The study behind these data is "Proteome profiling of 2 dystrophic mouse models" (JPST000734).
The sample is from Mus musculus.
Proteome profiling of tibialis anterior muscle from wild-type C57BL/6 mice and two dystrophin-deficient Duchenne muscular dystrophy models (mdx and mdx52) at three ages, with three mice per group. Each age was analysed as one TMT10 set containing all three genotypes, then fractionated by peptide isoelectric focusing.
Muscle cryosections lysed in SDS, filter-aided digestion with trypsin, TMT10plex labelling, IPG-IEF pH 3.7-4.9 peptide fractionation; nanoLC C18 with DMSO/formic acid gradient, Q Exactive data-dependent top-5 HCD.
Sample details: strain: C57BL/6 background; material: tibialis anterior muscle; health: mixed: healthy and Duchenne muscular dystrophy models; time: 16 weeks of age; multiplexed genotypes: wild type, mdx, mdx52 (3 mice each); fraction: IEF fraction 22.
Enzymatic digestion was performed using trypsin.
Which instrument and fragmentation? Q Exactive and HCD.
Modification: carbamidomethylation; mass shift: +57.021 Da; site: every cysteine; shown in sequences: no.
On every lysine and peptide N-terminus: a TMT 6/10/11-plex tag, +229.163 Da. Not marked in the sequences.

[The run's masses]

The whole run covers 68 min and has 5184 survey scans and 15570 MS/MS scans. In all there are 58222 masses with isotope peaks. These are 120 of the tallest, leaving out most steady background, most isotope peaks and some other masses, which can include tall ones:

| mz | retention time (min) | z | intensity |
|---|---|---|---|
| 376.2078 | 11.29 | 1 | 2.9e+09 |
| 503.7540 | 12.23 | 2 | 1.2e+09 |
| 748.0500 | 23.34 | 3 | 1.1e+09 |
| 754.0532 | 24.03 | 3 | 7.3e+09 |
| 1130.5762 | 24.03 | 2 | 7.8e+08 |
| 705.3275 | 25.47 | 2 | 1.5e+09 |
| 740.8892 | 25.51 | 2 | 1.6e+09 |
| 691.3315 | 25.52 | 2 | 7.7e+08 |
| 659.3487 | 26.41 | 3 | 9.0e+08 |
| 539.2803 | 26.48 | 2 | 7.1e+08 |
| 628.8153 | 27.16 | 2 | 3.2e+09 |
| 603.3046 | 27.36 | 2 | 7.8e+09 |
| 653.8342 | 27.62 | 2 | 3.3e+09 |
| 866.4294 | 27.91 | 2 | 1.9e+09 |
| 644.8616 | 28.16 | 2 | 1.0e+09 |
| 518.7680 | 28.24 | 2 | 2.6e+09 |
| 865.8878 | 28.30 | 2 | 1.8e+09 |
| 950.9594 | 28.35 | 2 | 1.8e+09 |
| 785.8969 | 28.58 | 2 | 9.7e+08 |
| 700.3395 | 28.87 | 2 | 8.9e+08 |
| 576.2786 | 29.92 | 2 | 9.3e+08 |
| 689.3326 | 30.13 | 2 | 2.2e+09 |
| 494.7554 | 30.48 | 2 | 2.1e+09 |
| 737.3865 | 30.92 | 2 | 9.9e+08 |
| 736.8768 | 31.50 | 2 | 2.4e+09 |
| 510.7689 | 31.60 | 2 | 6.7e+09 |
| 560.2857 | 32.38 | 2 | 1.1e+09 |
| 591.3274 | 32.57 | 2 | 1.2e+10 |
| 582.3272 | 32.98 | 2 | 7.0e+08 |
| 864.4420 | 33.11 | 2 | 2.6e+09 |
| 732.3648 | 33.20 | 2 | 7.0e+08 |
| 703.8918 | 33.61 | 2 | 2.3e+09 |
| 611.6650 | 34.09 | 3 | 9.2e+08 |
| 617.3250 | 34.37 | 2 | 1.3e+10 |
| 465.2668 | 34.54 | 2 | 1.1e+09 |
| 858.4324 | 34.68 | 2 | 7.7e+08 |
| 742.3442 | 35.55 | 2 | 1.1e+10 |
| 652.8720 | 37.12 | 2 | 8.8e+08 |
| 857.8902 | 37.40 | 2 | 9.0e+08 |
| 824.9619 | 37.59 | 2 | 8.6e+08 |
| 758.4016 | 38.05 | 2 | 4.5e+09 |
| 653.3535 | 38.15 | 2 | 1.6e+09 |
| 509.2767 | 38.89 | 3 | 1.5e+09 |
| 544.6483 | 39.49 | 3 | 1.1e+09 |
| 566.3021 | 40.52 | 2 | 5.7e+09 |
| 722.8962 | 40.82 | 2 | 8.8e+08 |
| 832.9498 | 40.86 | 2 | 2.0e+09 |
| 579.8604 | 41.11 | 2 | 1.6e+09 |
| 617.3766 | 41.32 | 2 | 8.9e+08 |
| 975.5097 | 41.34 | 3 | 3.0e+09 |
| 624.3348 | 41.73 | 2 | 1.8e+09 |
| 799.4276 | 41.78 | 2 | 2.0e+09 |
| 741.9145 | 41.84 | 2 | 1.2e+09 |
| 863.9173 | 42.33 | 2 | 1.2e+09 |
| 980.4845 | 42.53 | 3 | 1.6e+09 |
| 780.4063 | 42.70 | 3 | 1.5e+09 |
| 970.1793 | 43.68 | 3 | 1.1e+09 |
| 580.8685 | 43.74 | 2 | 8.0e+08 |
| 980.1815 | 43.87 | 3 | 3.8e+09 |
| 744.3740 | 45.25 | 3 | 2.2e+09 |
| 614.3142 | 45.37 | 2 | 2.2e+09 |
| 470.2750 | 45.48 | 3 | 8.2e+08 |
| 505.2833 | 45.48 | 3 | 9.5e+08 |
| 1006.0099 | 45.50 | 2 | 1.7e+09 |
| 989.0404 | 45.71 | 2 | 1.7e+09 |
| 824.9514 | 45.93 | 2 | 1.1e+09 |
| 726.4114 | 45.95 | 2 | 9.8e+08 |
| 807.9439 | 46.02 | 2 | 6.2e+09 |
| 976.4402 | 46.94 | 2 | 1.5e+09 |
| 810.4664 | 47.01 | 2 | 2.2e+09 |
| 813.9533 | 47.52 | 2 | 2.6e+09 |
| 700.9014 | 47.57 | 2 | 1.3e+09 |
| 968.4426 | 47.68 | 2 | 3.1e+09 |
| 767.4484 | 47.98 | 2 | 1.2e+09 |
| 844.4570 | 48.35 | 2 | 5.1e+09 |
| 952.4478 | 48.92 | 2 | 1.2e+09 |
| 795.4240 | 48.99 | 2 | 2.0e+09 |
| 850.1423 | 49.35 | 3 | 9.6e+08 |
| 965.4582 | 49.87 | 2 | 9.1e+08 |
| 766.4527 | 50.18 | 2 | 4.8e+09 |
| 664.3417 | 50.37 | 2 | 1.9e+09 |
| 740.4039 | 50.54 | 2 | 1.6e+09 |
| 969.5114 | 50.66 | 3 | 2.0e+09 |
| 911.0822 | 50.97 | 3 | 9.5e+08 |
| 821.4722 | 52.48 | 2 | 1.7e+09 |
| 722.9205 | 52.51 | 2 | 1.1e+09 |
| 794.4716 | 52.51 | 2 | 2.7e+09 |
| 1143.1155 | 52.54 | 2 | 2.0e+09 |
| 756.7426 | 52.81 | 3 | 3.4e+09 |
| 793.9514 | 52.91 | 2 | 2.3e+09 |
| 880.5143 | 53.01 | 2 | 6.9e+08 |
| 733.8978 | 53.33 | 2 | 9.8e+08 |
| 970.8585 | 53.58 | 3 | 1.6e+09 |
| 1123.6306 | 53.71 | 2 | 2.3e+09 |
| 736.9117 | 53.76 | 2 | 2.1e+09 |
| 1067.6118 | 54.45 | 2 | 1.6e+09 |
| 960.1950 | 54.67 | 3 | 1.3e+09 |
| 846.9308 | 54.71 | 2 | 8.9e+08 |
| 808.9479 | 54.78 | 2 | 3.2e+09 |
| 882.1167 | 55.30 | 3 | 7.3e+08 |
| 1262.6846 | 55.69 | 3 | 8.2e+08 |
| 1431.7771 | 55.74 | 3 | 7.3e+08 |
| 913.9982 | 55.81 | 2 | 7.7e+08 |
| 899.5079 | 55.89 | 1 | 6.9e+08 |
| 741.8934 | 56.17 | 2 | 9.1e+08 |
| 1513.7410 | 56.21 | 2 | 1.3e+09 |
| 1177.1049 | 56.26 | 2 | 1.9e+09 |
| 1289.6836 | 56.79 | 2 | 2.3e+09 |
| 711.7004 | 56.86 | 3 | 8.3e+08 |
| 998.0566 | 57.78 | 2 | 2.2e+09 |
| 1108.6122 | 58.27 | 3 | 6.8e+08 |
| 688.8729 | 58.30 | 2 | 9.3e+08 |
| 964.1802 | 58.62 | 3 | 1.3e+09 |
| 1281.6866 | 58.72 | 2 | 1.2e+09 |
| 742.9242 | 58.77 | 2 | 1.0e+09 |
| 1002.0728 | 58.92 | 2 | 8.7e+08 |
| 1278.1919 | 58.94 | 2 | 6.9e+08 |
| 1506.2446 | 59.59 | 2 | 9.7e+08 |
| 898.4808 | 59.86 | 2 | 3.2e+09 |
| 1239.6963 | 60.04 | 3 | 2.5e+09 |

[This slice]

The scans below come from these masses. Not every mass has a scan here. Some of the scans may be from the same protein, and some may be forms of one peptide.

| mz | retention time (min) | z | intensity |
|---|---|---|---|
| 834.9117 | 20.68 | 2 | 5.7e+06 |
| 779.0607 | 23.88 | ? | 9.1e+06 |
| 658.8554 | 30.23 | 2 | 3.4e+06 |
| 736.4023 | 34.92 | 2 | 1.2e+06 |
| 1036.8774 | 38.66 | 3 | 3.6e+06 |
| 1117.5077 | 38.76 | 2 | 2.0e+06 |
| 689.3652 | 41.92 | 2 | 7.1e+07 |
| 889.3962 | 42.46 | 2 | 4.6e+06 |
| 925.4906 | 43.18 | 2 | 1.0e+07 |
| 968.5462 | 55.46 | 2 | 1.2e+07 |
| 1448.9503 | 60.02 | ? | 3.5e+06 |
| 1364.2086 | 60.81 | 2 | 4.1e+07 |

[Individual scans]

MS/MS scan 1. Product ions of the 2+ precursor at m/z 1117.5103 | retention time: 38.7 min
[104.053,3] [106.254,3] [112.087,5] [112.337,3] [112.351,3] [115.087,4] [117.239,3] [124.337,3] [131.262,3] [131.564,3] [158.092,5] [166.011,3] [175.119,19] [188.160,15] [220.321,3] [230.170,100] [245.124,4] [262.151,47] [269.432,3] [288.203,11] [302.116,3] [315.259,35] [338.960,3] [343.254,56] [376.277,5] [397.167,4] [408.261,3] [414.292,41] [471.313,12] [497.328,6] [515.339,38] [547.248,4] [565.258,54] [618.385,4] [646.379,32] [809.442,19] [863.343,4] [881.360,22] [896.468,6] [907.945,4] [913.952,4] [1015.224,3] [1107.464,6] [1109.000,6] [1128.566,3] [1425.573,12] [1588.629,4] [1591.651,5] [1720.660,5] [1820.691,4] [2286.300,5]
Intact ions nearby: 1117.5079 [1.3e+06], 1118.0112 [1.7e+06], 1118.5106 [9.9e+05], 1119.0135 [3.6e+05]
Peptide call: LATMYSSGSPEGGSDSSESR (0.99)
Protein: E3 ubiquitin-protein ligase HECTD1 (Hectd1, Q69ZR2)
Peak labels: [(175.119, "y1"), (262.151, "y2"), (565.258, "y5"), (881.360, "y9"), (1107.464, "y11"), (1425.573, "y15"), (1588.629, "y16"), (343.254, "b1"), (414.292, "b2"), (515.339, "b3"), (646.379, "b4"), (809.442, "b5"), (896.468, "b6"), (158.092, "y1-NH3"), (245.124, "y2-NH3"), (547.248, "y5-H2O"), (863.343, "y9-H2O"), (497.328, "b3-H2O"), (315.259, "a1"), (618.385, "a4"), (1109.000, "precursor-NH3++"), (104.053, "imm M"), (112.087, "imm R-NH3"), (230.170, "intact tag")]

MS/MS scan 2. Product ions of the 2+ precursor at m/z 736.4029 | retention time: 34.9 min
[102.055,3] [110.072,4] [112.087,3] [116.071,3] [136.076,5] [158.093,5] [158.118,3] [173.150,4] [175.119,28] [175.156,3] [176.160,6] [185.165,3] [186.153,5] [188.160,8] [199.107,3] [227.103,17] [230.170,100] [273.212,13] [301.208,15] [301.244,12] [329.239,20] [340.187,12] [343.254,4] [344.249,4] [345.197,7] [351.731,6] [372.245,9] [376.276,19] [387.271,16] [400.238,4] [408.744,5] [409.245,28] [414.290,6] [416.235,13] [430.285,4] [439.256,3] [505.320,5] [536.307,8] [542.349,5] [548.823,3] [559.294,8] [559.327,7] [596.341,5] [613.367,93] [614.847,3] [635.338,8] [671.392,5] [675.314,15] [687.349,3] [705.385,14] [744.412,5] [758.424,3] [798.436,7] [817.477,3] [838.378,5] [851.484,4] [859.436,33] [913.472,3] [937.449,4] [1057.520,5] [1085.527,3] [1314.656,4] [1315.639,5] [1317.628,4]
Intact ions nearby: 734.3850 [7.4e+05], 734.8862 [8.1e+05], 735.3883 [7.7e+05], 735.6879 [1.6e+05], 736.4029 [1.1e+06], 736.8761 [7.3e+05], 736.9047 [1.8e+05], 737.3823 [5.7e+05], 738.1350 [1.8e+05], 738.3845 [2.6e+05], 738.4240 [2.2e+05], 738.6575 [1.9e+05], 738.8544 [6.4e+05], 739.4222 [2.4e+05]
Peptide call: VTEGQDPELVR (0.99)
Protein: Apolipoprotein B receptor (Apobr, Q8VBT6)
Peak labels: [(175.119, "y1"), (387.271, "y3"), (613.367, "y5"), (913.472, "y8"), (329.239, "b1"), (430.285, "b2"), (559.327, "b3"), (744.412, "b5"), (859.436, "b6"), (1085.527, "b8"), (158.093, "y1-NH3"), (596.341, "y5-NH3"), (301.244, "a1"), (340.187, "internal-PEL"), (439.256, "internal-PELV"), (102.055, "imm E"), (112.087, "imm R-NH3"), (230.170, "intact tag")]

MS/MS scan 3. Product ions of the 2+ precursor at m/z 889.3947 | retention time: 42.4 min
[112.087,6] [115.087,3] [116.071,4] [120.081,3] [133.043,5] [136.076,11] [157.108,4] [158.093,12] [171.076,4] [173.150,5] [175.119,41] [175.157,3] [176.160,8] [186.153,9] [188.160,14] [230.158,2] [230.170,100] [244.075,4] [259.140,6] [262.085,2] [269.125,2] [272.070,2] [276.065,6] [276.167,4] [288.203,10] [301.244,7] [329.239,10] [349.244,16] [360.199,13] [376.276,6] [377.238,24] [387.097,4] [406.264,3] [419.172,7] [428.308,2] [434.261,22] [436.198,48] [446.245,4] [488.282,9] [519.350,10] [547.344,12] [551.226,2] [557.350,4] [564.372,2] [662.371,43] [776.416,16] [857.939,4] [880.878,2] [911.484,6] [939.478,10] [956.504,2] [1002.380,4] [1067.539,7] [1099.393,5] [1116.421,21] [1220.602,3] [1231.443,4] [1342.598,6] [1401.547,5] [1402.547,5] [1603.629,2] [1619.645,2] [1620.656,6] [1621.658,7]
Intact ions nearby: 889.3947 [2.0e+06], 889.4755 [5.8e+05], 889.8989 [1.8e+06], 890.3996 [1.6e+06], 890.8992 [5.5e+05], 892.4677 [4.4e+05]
Peptide call: FGLDNYQCDCTR (0.99)
Protein: Prostaglandin G/H synthase 1 (Ptgs1, P22437)
Peak labels: [(175.119, "y1"), (276.167, "y2"), (436.198, "y3"), (551.226, "y4"), (1002.380, "y7"), (1116.421, "y8"), (1231.443, "y9"), (1401.547, "y11"), (377.238, "b1"), (434.261, "b2"), (547.344, "b3"), (662.371, "b4"), (776.416, "b5"), (939.478, "b6"), (1067.539, "b7"), (1342.598, "b9"), (157.108, "y1-H2O"), (158.093, "y1-NH3"), (259.140, "y2-NH3"), (419.172, "y3-NH3"), (1099.393, "y8-NH3"), (349.244, "a1"), (406.264, "a2"), (519.350, "a3"), (911.484, "a6"), (880.878, "precursor-NH3++"), (244.075, "internal-CT-H2O"), (262.085, "internal-CT"), (276.065, "internal-CD"), (112.087, "imm R-NH3"), (120.081, "imm F"), (133.043, "imm C(cam)"), (136.076, "imm Y"), (230.170, "intact tag"), (1402.547, "y11 isotope")]

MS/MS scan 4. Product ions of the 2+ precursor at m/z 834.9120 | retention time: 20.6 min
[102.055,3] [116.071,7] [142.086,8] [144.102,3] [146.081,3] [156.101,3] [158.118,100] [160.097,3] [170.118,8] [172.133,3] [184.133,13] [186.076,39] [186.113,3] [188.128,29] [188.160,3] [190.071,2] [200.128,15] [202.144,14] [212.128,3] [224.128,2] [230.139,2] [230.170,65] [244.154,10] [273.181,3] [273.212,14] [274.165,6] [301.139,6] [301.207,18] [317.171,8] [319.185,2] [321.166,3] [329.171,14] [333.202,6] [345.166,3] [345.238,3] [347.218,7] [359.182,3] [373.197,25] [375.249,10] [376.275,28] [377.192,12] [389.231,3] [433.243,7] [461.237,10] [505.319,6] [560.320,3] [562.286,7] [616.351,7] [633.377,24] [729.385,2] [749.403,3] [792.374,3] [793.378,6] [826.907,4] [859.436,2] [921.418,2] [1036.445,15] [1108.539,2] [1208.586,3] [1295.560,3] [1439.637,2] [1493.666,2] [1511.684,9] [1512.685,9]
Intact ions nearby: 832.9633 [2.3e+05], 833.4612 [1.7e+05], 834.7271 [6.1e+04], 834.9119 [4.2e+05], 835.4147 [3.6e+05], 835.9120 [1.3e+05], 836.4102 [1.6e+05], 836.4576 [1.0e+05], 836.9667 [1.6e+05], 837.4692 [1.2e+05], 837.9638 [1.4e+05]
Peptide call: ACTTEEDQEK (0.99)
Protein: GMP synthase [glutamine-hydrolyzing] (Gmps, Q3THK7)
Peak labels: [(376.275, "y1"), (505.319, "y2"), (633.377, "y3"), (1208.586, "y8"), (301.207, "b1"), (461.237, "b2"), (562.286, "b3"), (792.374, "b5"), (921.418, "b6"), (1036.445, "b7"), (616.351, "y3-NH3"), (859.436, "y5-H2O"), (273.212, "a1"), (433.243, "a2"), (102.055, "imm E"), (230.170, "intact tag")]

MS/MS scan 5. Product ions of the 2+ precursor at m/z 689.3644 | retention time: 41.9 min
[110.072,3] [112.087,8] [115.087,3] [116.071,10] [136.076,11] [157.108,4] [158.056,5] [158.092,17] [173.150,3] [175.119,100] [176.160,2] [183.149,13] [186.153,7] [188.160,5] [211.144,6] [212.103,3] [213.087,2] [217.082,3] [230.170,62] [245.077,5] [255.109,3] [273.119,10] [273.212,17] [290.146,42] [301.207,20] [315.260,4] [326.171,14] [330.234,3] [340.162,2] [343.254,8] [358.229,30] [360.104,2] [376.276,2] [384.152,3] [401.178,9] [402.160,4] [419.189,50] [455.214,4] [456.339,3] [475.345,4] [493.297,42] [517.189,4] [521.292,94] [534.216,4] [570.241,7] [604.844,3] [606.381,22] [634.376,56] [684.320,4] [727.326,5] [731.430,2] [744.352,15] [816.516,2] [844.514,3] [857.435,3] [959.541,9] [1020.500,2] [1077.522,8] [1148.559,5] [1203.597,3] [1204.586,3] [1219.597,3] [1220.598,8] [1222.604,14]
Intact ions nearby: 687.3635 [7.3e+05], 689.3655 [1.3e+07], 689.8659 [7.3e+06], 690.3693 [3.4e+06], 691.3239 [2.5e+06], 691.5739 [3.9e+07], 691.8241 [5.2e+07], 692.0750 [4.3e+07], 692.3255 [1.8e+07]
Peptide call: AGYIPIDEDR (0.99)
Protein: Beta-sarcoglycan (Sgcb, P82349)
Peak labels: [(175.119, "y1"), (290.146, "y2"), (419.189, "y3"), (534.216, "y4"), (744.352, "y6"), (857.435, "y7"), (1020.500, "y8"), (1077.522, "y9"), (301.207, "b1"), (358.229, "b2"), (521.292, "b3"), (634.376, "b4"), (731.430, "b5"), (844.514, "b6"), (959.541, "b7"), (157.108, "y1-H2O"), (158.092, "y1-NH3"), (273.119, "y2-NH3"), (401.178, "y3-H2O"), (402.160, "y3-NH3"), (517.189, "y4-NH3"), (727.326, "y6-NH3"), (273.212, "a1"), (330.234, "a2"), (493.297, "a3"), (606.381, "a4"), (816.516, "a6"), (183.149, "internal-IP-CO"), (211.144, "internal-IP"), (217.082, "internal-DE-CO"), (245.077, "internal-DE"), (326.171, "internal-PID"), (360.104, "internal-DED"), (455.214, "internal-PIDE"), (570.241, "internal-PIDED"), (112.087, "imm R-NH3"), (136.076, "imm Y"), (230.170, "intact tag")]

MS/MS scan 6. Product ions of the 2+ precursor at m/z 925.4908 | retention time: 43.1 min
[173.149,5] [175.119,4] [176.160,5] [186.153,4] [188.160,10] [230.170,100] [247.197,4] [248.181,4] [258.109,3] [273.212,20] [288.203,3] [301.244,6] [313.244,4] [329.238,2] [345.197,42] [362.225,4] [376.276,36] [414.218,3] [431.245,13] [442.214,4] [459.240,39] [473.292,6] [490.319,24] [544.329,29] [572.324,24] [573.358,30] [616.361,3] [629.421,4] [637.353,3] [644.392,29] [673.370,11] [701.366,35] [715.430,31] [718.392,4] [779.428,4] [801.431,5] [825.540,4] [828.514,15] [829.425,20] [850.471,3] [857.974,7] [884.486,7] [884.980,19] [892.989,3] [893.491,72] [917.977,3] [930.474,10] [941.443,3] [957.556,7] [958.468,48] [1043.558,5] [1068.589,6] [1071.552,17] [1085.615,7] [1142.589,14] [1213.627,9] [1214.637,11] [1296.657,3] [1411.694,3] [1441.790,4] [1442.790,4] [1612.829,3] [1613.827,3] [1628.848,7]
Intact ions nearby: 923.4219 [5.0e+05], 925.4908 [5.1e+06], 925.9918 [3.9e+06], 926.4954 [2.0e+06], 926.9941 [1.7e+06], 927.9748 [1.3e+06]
Peptide call: DNLEQEIAAM(ox)NK (0.99)
Protein: Mitofusin-2 (Mfn2, Q80U63)
Peak labels: [(376.276, "y1"), (490.319, "y2"), (637.353, "y3"), (779.428, "y5"), (345.197, "b1"), (459.240, "b2"), (572.324, "b3"), (701.366, "b4"), (829.425, "b5"), (958.468, "b6"), (1071.552, "b7"), (1142.589, "b8"), (1213.627, "b9"), (473.292, "y2-NH3"), (573.358, "y3-CH4SO"), (644.392, "y4-CH4SO"), (715.430, "y5-CH4SO"), (828.514, "y6-CH4SO"), (957.556, "y7-CH4SO"), (1085.615, "y8-CH4SO"), (1441.790, "y11-CH4SO"), (442.214, "b2-NH3"), (941.443, "b6-NH3"), (1296.657, "b10-CH4SO"), (431.245, "a2"), (544.329, "a3"), (673.370, "a4"), (801.431, "a5"), (930.474, "a6"), (1043.558, "a7"), (893.491, "precursor-CH4SO++"), (258.109, "internal-EQ"), (230.170, "intact tag"), (1214.637, "b9 isotope"), (1442.790, "y11-CH4SO isotope")]

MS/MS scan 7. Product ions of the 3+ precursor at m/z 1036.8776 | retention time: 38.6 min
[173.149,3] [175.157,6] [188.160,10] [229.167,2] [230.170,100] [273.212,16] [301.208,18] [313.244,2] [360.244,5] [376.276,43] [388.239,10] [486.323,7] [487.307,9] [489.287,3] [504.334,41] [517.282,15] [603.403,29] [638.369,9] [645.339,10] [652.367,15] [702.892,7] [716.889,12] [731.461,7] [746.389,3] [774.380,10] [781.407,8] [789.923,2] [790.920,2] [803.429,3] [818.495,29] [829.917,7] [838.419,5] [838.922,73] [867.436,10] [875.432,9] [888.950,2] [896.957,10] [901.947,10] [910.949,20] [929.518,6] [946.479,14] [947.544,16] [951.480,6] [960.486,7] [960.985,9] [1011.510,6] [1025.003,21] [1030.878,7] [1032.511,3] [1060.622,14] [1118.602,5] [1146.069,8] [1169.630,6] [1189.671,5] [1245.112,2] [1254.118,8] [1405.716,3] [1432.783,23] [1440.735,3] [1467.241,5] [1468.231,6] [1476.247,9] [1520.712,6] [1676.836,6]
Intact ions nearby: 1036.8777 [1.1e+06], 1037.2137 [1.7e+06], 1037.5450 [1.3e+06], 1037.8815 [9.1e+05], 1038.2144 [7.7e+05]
Peptide call: ASEQETAKEEDGSVELESQVQK (0.99)
Protein: Protein ARK2N (Ark2n, Q8BH50)
Peak labels: [(376.276, "y1"), (504.334, "y2"), (603.403, "y3"), (731.461, "y4"), (818.495, "y5"), (947.544, "y6"), (1060.622, "y7"), (1189.671, "y8"), (301.208, "b1"), (388.239, "b2"), (517.282, "b3"), (645.339, "b4"), (774.380, "b5"), (875.432, "b6"), (652.367, "b8++"), (716.889, "b9++"), (781.407, "b10++"), (1676.836, "b11"), (838.922, "b11++"), (867.436, "b12++"), (910.949, "b13++"), (960.486, "b14++"), (1025.003, "b15++"), (1146.069, "b17++"), (486.323, "y2-H2O"), (487.307, "y2-NH3"), (929.518, "y6-H2O"), (829.917, "b11-H2O++"), (901.947, "b13-H2O++"), (951.480, "b14-H2O++"), (1245.112, "b19-NH3++"), (273.212, "a1"), (360.244, "a2"), (489.287, "a3"), (746.389, "a5"), (1030.878, "precursor-H2O+++"), (230.170, "intact tag"), (960.985, "b14++ isotope")]

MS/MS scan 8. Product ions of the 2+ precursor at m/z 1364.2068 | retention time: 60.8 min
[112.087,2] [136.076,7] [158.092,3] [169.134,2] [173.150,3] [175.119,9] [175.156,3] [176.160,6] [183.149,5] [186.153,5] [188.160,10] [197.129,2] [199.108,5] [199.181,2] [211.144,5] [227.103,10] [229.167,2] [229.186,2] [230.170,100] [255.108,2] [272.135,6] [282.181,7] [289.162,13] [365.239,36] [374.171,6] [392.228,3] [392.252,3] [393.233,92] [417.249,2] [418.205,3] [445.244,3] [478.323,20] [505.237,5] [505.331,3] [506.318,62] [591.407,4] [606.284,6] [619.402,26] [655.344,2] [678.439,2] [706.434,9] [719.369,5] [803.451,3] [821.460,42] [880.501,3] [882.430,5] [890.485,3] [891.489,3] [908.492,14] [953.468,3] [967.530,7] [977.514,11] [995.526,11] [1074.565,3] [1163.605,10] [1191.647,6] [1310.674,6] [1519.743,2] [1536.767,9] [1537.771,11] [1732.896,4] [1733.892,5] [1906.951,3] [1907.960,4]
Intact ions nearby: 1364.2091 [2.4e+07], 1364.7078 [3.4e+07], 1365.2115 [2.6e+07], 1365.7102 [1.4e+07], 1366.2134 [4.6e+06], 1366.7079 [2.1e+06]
Peptide call: YILSDSSPVPEFPLAYLTSENR (0.99)
Protein: Carnitine O-palmitoyltransferase 2, mitochondrial (Cpt2, P52825)
Peak labels: [(175.119, "y1"), (289.162, "y2"), (418.205, "y3"), (505.237, "y4"), (606.284, "y5"), (719.369, "y6"), (882.430, "y7"), (953.468, "y8"), (1163.605, "y10"), (1310.674, "y11"), (1536.767, "y13"), (1732.896, "y15"), (1906.951, "y17"), (393.233, "b1"), (506.318, "b2"), (619.402, "b3"), (706.434, "b4"), (821.460, "b5"), (908.492, "b6"), (995.526, "b7"), (1191.647, "b9"), (158.092, "y1-NH3"), (272.135, "y2-NH3"), (1519.743, "y13-NH3"), (803.451, "b5-H2O"), (890.485, "b6-H2O"), (977.514, "b7-H2O"), (1074.565, "b8-H2O"), (365.239, "a1"), (478.323, "a2"), (591.407, "a3"), (678.439, "a4"), (880.501, "a6"), (967.530, "a7"), (169.134, "internal-PV-CO"), (183.149, "internal-PL-CO"), (197.129, "internal-PV"), (199.108, "internal-PE-CO"), (211.144, "internal-PL"), (227.103, "internal-PE"), (282.181, "internal-PLA"), (374.171, "internal-PEF"), (445.244, "internal-PLAY"), (655.344, "internal-PEFPLA"), (112.087, "imm R-NH3"), (136.076, "imm Y"), (230.170, "intact tag"), (891.489, "b6-H2O isotope"), (1537.771, "y13 isotope"), (1733.892, "y15 isotope"), (1907.960, "y17 isotope")]

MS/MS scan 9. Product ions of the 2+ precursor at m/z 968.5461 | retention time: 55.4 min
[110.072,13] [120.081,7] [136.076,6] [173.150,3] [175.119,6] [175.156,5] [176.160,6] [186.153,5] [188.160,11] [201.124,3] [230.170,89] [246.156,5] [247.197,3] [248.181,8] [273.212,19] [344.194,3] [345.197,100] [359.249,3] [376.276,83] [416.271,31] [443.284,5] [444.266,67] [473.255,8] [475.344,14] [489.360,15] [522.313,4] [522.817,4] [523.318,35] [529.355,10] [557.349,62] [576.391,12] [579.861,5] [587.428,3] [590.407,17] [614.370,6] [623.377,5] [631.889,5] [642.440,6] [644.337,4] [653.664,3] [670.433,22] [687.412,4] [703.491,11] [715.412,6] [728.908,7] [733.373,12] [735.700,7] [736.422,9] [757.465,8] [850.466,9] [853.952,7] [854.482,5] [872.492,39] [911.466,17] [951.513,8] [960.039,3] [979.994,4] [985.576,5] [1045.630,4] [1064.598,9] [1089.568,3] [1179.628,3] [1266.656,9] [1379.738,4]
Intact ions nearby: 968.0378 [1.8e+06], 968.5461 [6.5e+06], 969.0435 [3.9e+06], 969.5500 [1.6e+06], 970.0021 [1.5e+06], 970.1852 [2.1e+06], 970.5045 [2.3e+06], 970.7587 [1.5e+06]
Peptide call: DVLLSDLTNCTVK (0.99)
Protein: Tubulin-specific chaperone C (Tbcc, Q8VCN9)
Peak labels: [(376.276, "y1"), (475.344, "y2"), (576.391, "y3"), (736.422, "y4"), (850.466, "y5"), (951.513, "y6"), (1064.598, "y7"), (1179.628, "y8"), (1266.656, "y9"), (1379.738, "y10"), (345.197, "b1"), (444.266, "b2"), (557.349, "b3"), (670.433, "b4"), (757.465, "b5"), (872.492, "b6"), (985.576, "b7"), (359.249, "y1-NH3"), (854.482, "b6-H2O"), (416.271, "a2"), (529.355, "a3"), (642.440, "a4"), (960.039, "precursor-NH3++"), (201.124, "internal-LS"), (230.170, "intact tag")]

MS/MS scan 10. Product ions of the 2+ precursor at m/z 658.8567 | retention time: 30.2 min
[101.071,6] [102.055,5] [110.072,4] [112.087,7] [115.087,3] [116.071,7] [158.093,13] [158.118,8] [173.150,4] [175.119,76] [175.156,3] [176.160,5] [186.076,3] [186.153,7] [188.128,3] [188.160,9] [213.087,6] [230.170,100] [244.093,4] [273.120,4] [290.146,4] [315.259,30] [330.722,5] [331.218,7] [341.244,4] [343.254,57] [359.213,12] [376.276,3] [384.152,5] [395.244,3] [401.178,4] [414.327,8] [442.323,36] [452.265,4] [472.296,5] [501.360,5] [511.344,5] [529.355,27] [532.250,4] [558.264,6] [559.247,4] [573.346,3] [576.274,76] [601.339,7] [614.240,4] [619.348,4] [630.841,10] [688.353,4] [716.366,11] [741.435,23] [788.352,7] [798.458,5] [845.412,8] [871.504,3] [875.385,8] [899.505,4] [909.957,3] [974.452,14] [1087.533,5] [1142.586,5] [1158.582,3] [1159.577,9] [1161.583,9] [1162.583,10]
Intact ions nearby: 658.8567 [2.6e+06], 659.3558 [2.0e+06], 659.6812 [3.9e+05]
Peptide call: LVSPDGTQDR (0.99)
Protein: ADAMTS-like 5 (Adamtsl5, D3Z689)
Peak labels: [(175.119, "y1"), (290.146, "y2"), (576.274, "y5"), (788.352, "y7"), (875.385, "y8"), (974.452, "y9"), (343.254, "b1"), (442.323, "b2"), (529.355, "b3"), (741.435, "b5"), (798.458, "b6"), (899.505, "b7"), (1142.586, "b9"), (158.093, "y1-NH3"), (273.120, "y2-NH3"), (401.178, "y3-NH3"), (558.264, "y5-H2O"), (559.247, "y5-NH3"), (511.344, "b3-H2O"), (315.259, "a1"), (414.327, "a2"), (501.360, "a3"), (871.504, "a7"), (213.087, "internal-PD"), (244.093, "internal-QD"), (614.240, "internal-PDGTQD"), (101.071, "imm Q"), (112.087, "imm R-NH3"), (230.170, "intact tag")]

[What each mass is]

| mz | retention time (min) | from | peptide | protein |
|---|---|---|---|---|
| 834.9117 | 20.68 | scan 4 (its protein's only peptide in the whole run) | ACTTEEDQEK | Gmps (rests on one peptide) |
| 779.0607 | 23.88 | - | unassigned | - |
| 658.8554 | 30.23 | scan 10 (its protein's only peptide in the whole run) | LVSPDGTQDR | Adamtsl5 (rests on one peptide) |
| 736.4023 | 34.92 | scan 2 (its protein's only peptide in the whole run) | VTEGQDPELVR | Apobr (rests on one peptide) |
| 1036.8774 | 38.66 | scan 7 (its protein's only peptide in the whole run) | ASEQETAKEEDGSVELESQVQK | Ark2n (rests on one peptide) |
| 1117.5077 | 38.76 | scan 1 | LATMYSSGSPEGGSDSSESR | Hectd1 |
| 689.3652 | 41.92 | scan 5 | AGYIPIDEDR | Sgcb |
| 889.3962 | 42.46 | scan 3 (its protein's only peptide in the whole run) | FGLDNYQCDCTR | Ptgs1 (rests on one peptide) |
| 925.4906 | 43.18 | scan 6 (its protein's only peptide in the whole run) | DNLEQEIAAM(ox)NK | Mfn2 (rests on one peptide) |
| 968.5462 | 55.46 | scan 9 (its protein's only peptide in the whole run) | DVLLSDLTNCTVK | Tbcc (rests on one peptide) |
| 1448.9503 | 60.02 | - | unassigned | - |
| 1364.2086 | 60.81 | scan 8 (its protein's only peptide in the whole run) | YILSDSSPVPEFPLAYLTSENR | Cpt2 (rests on one peptide) |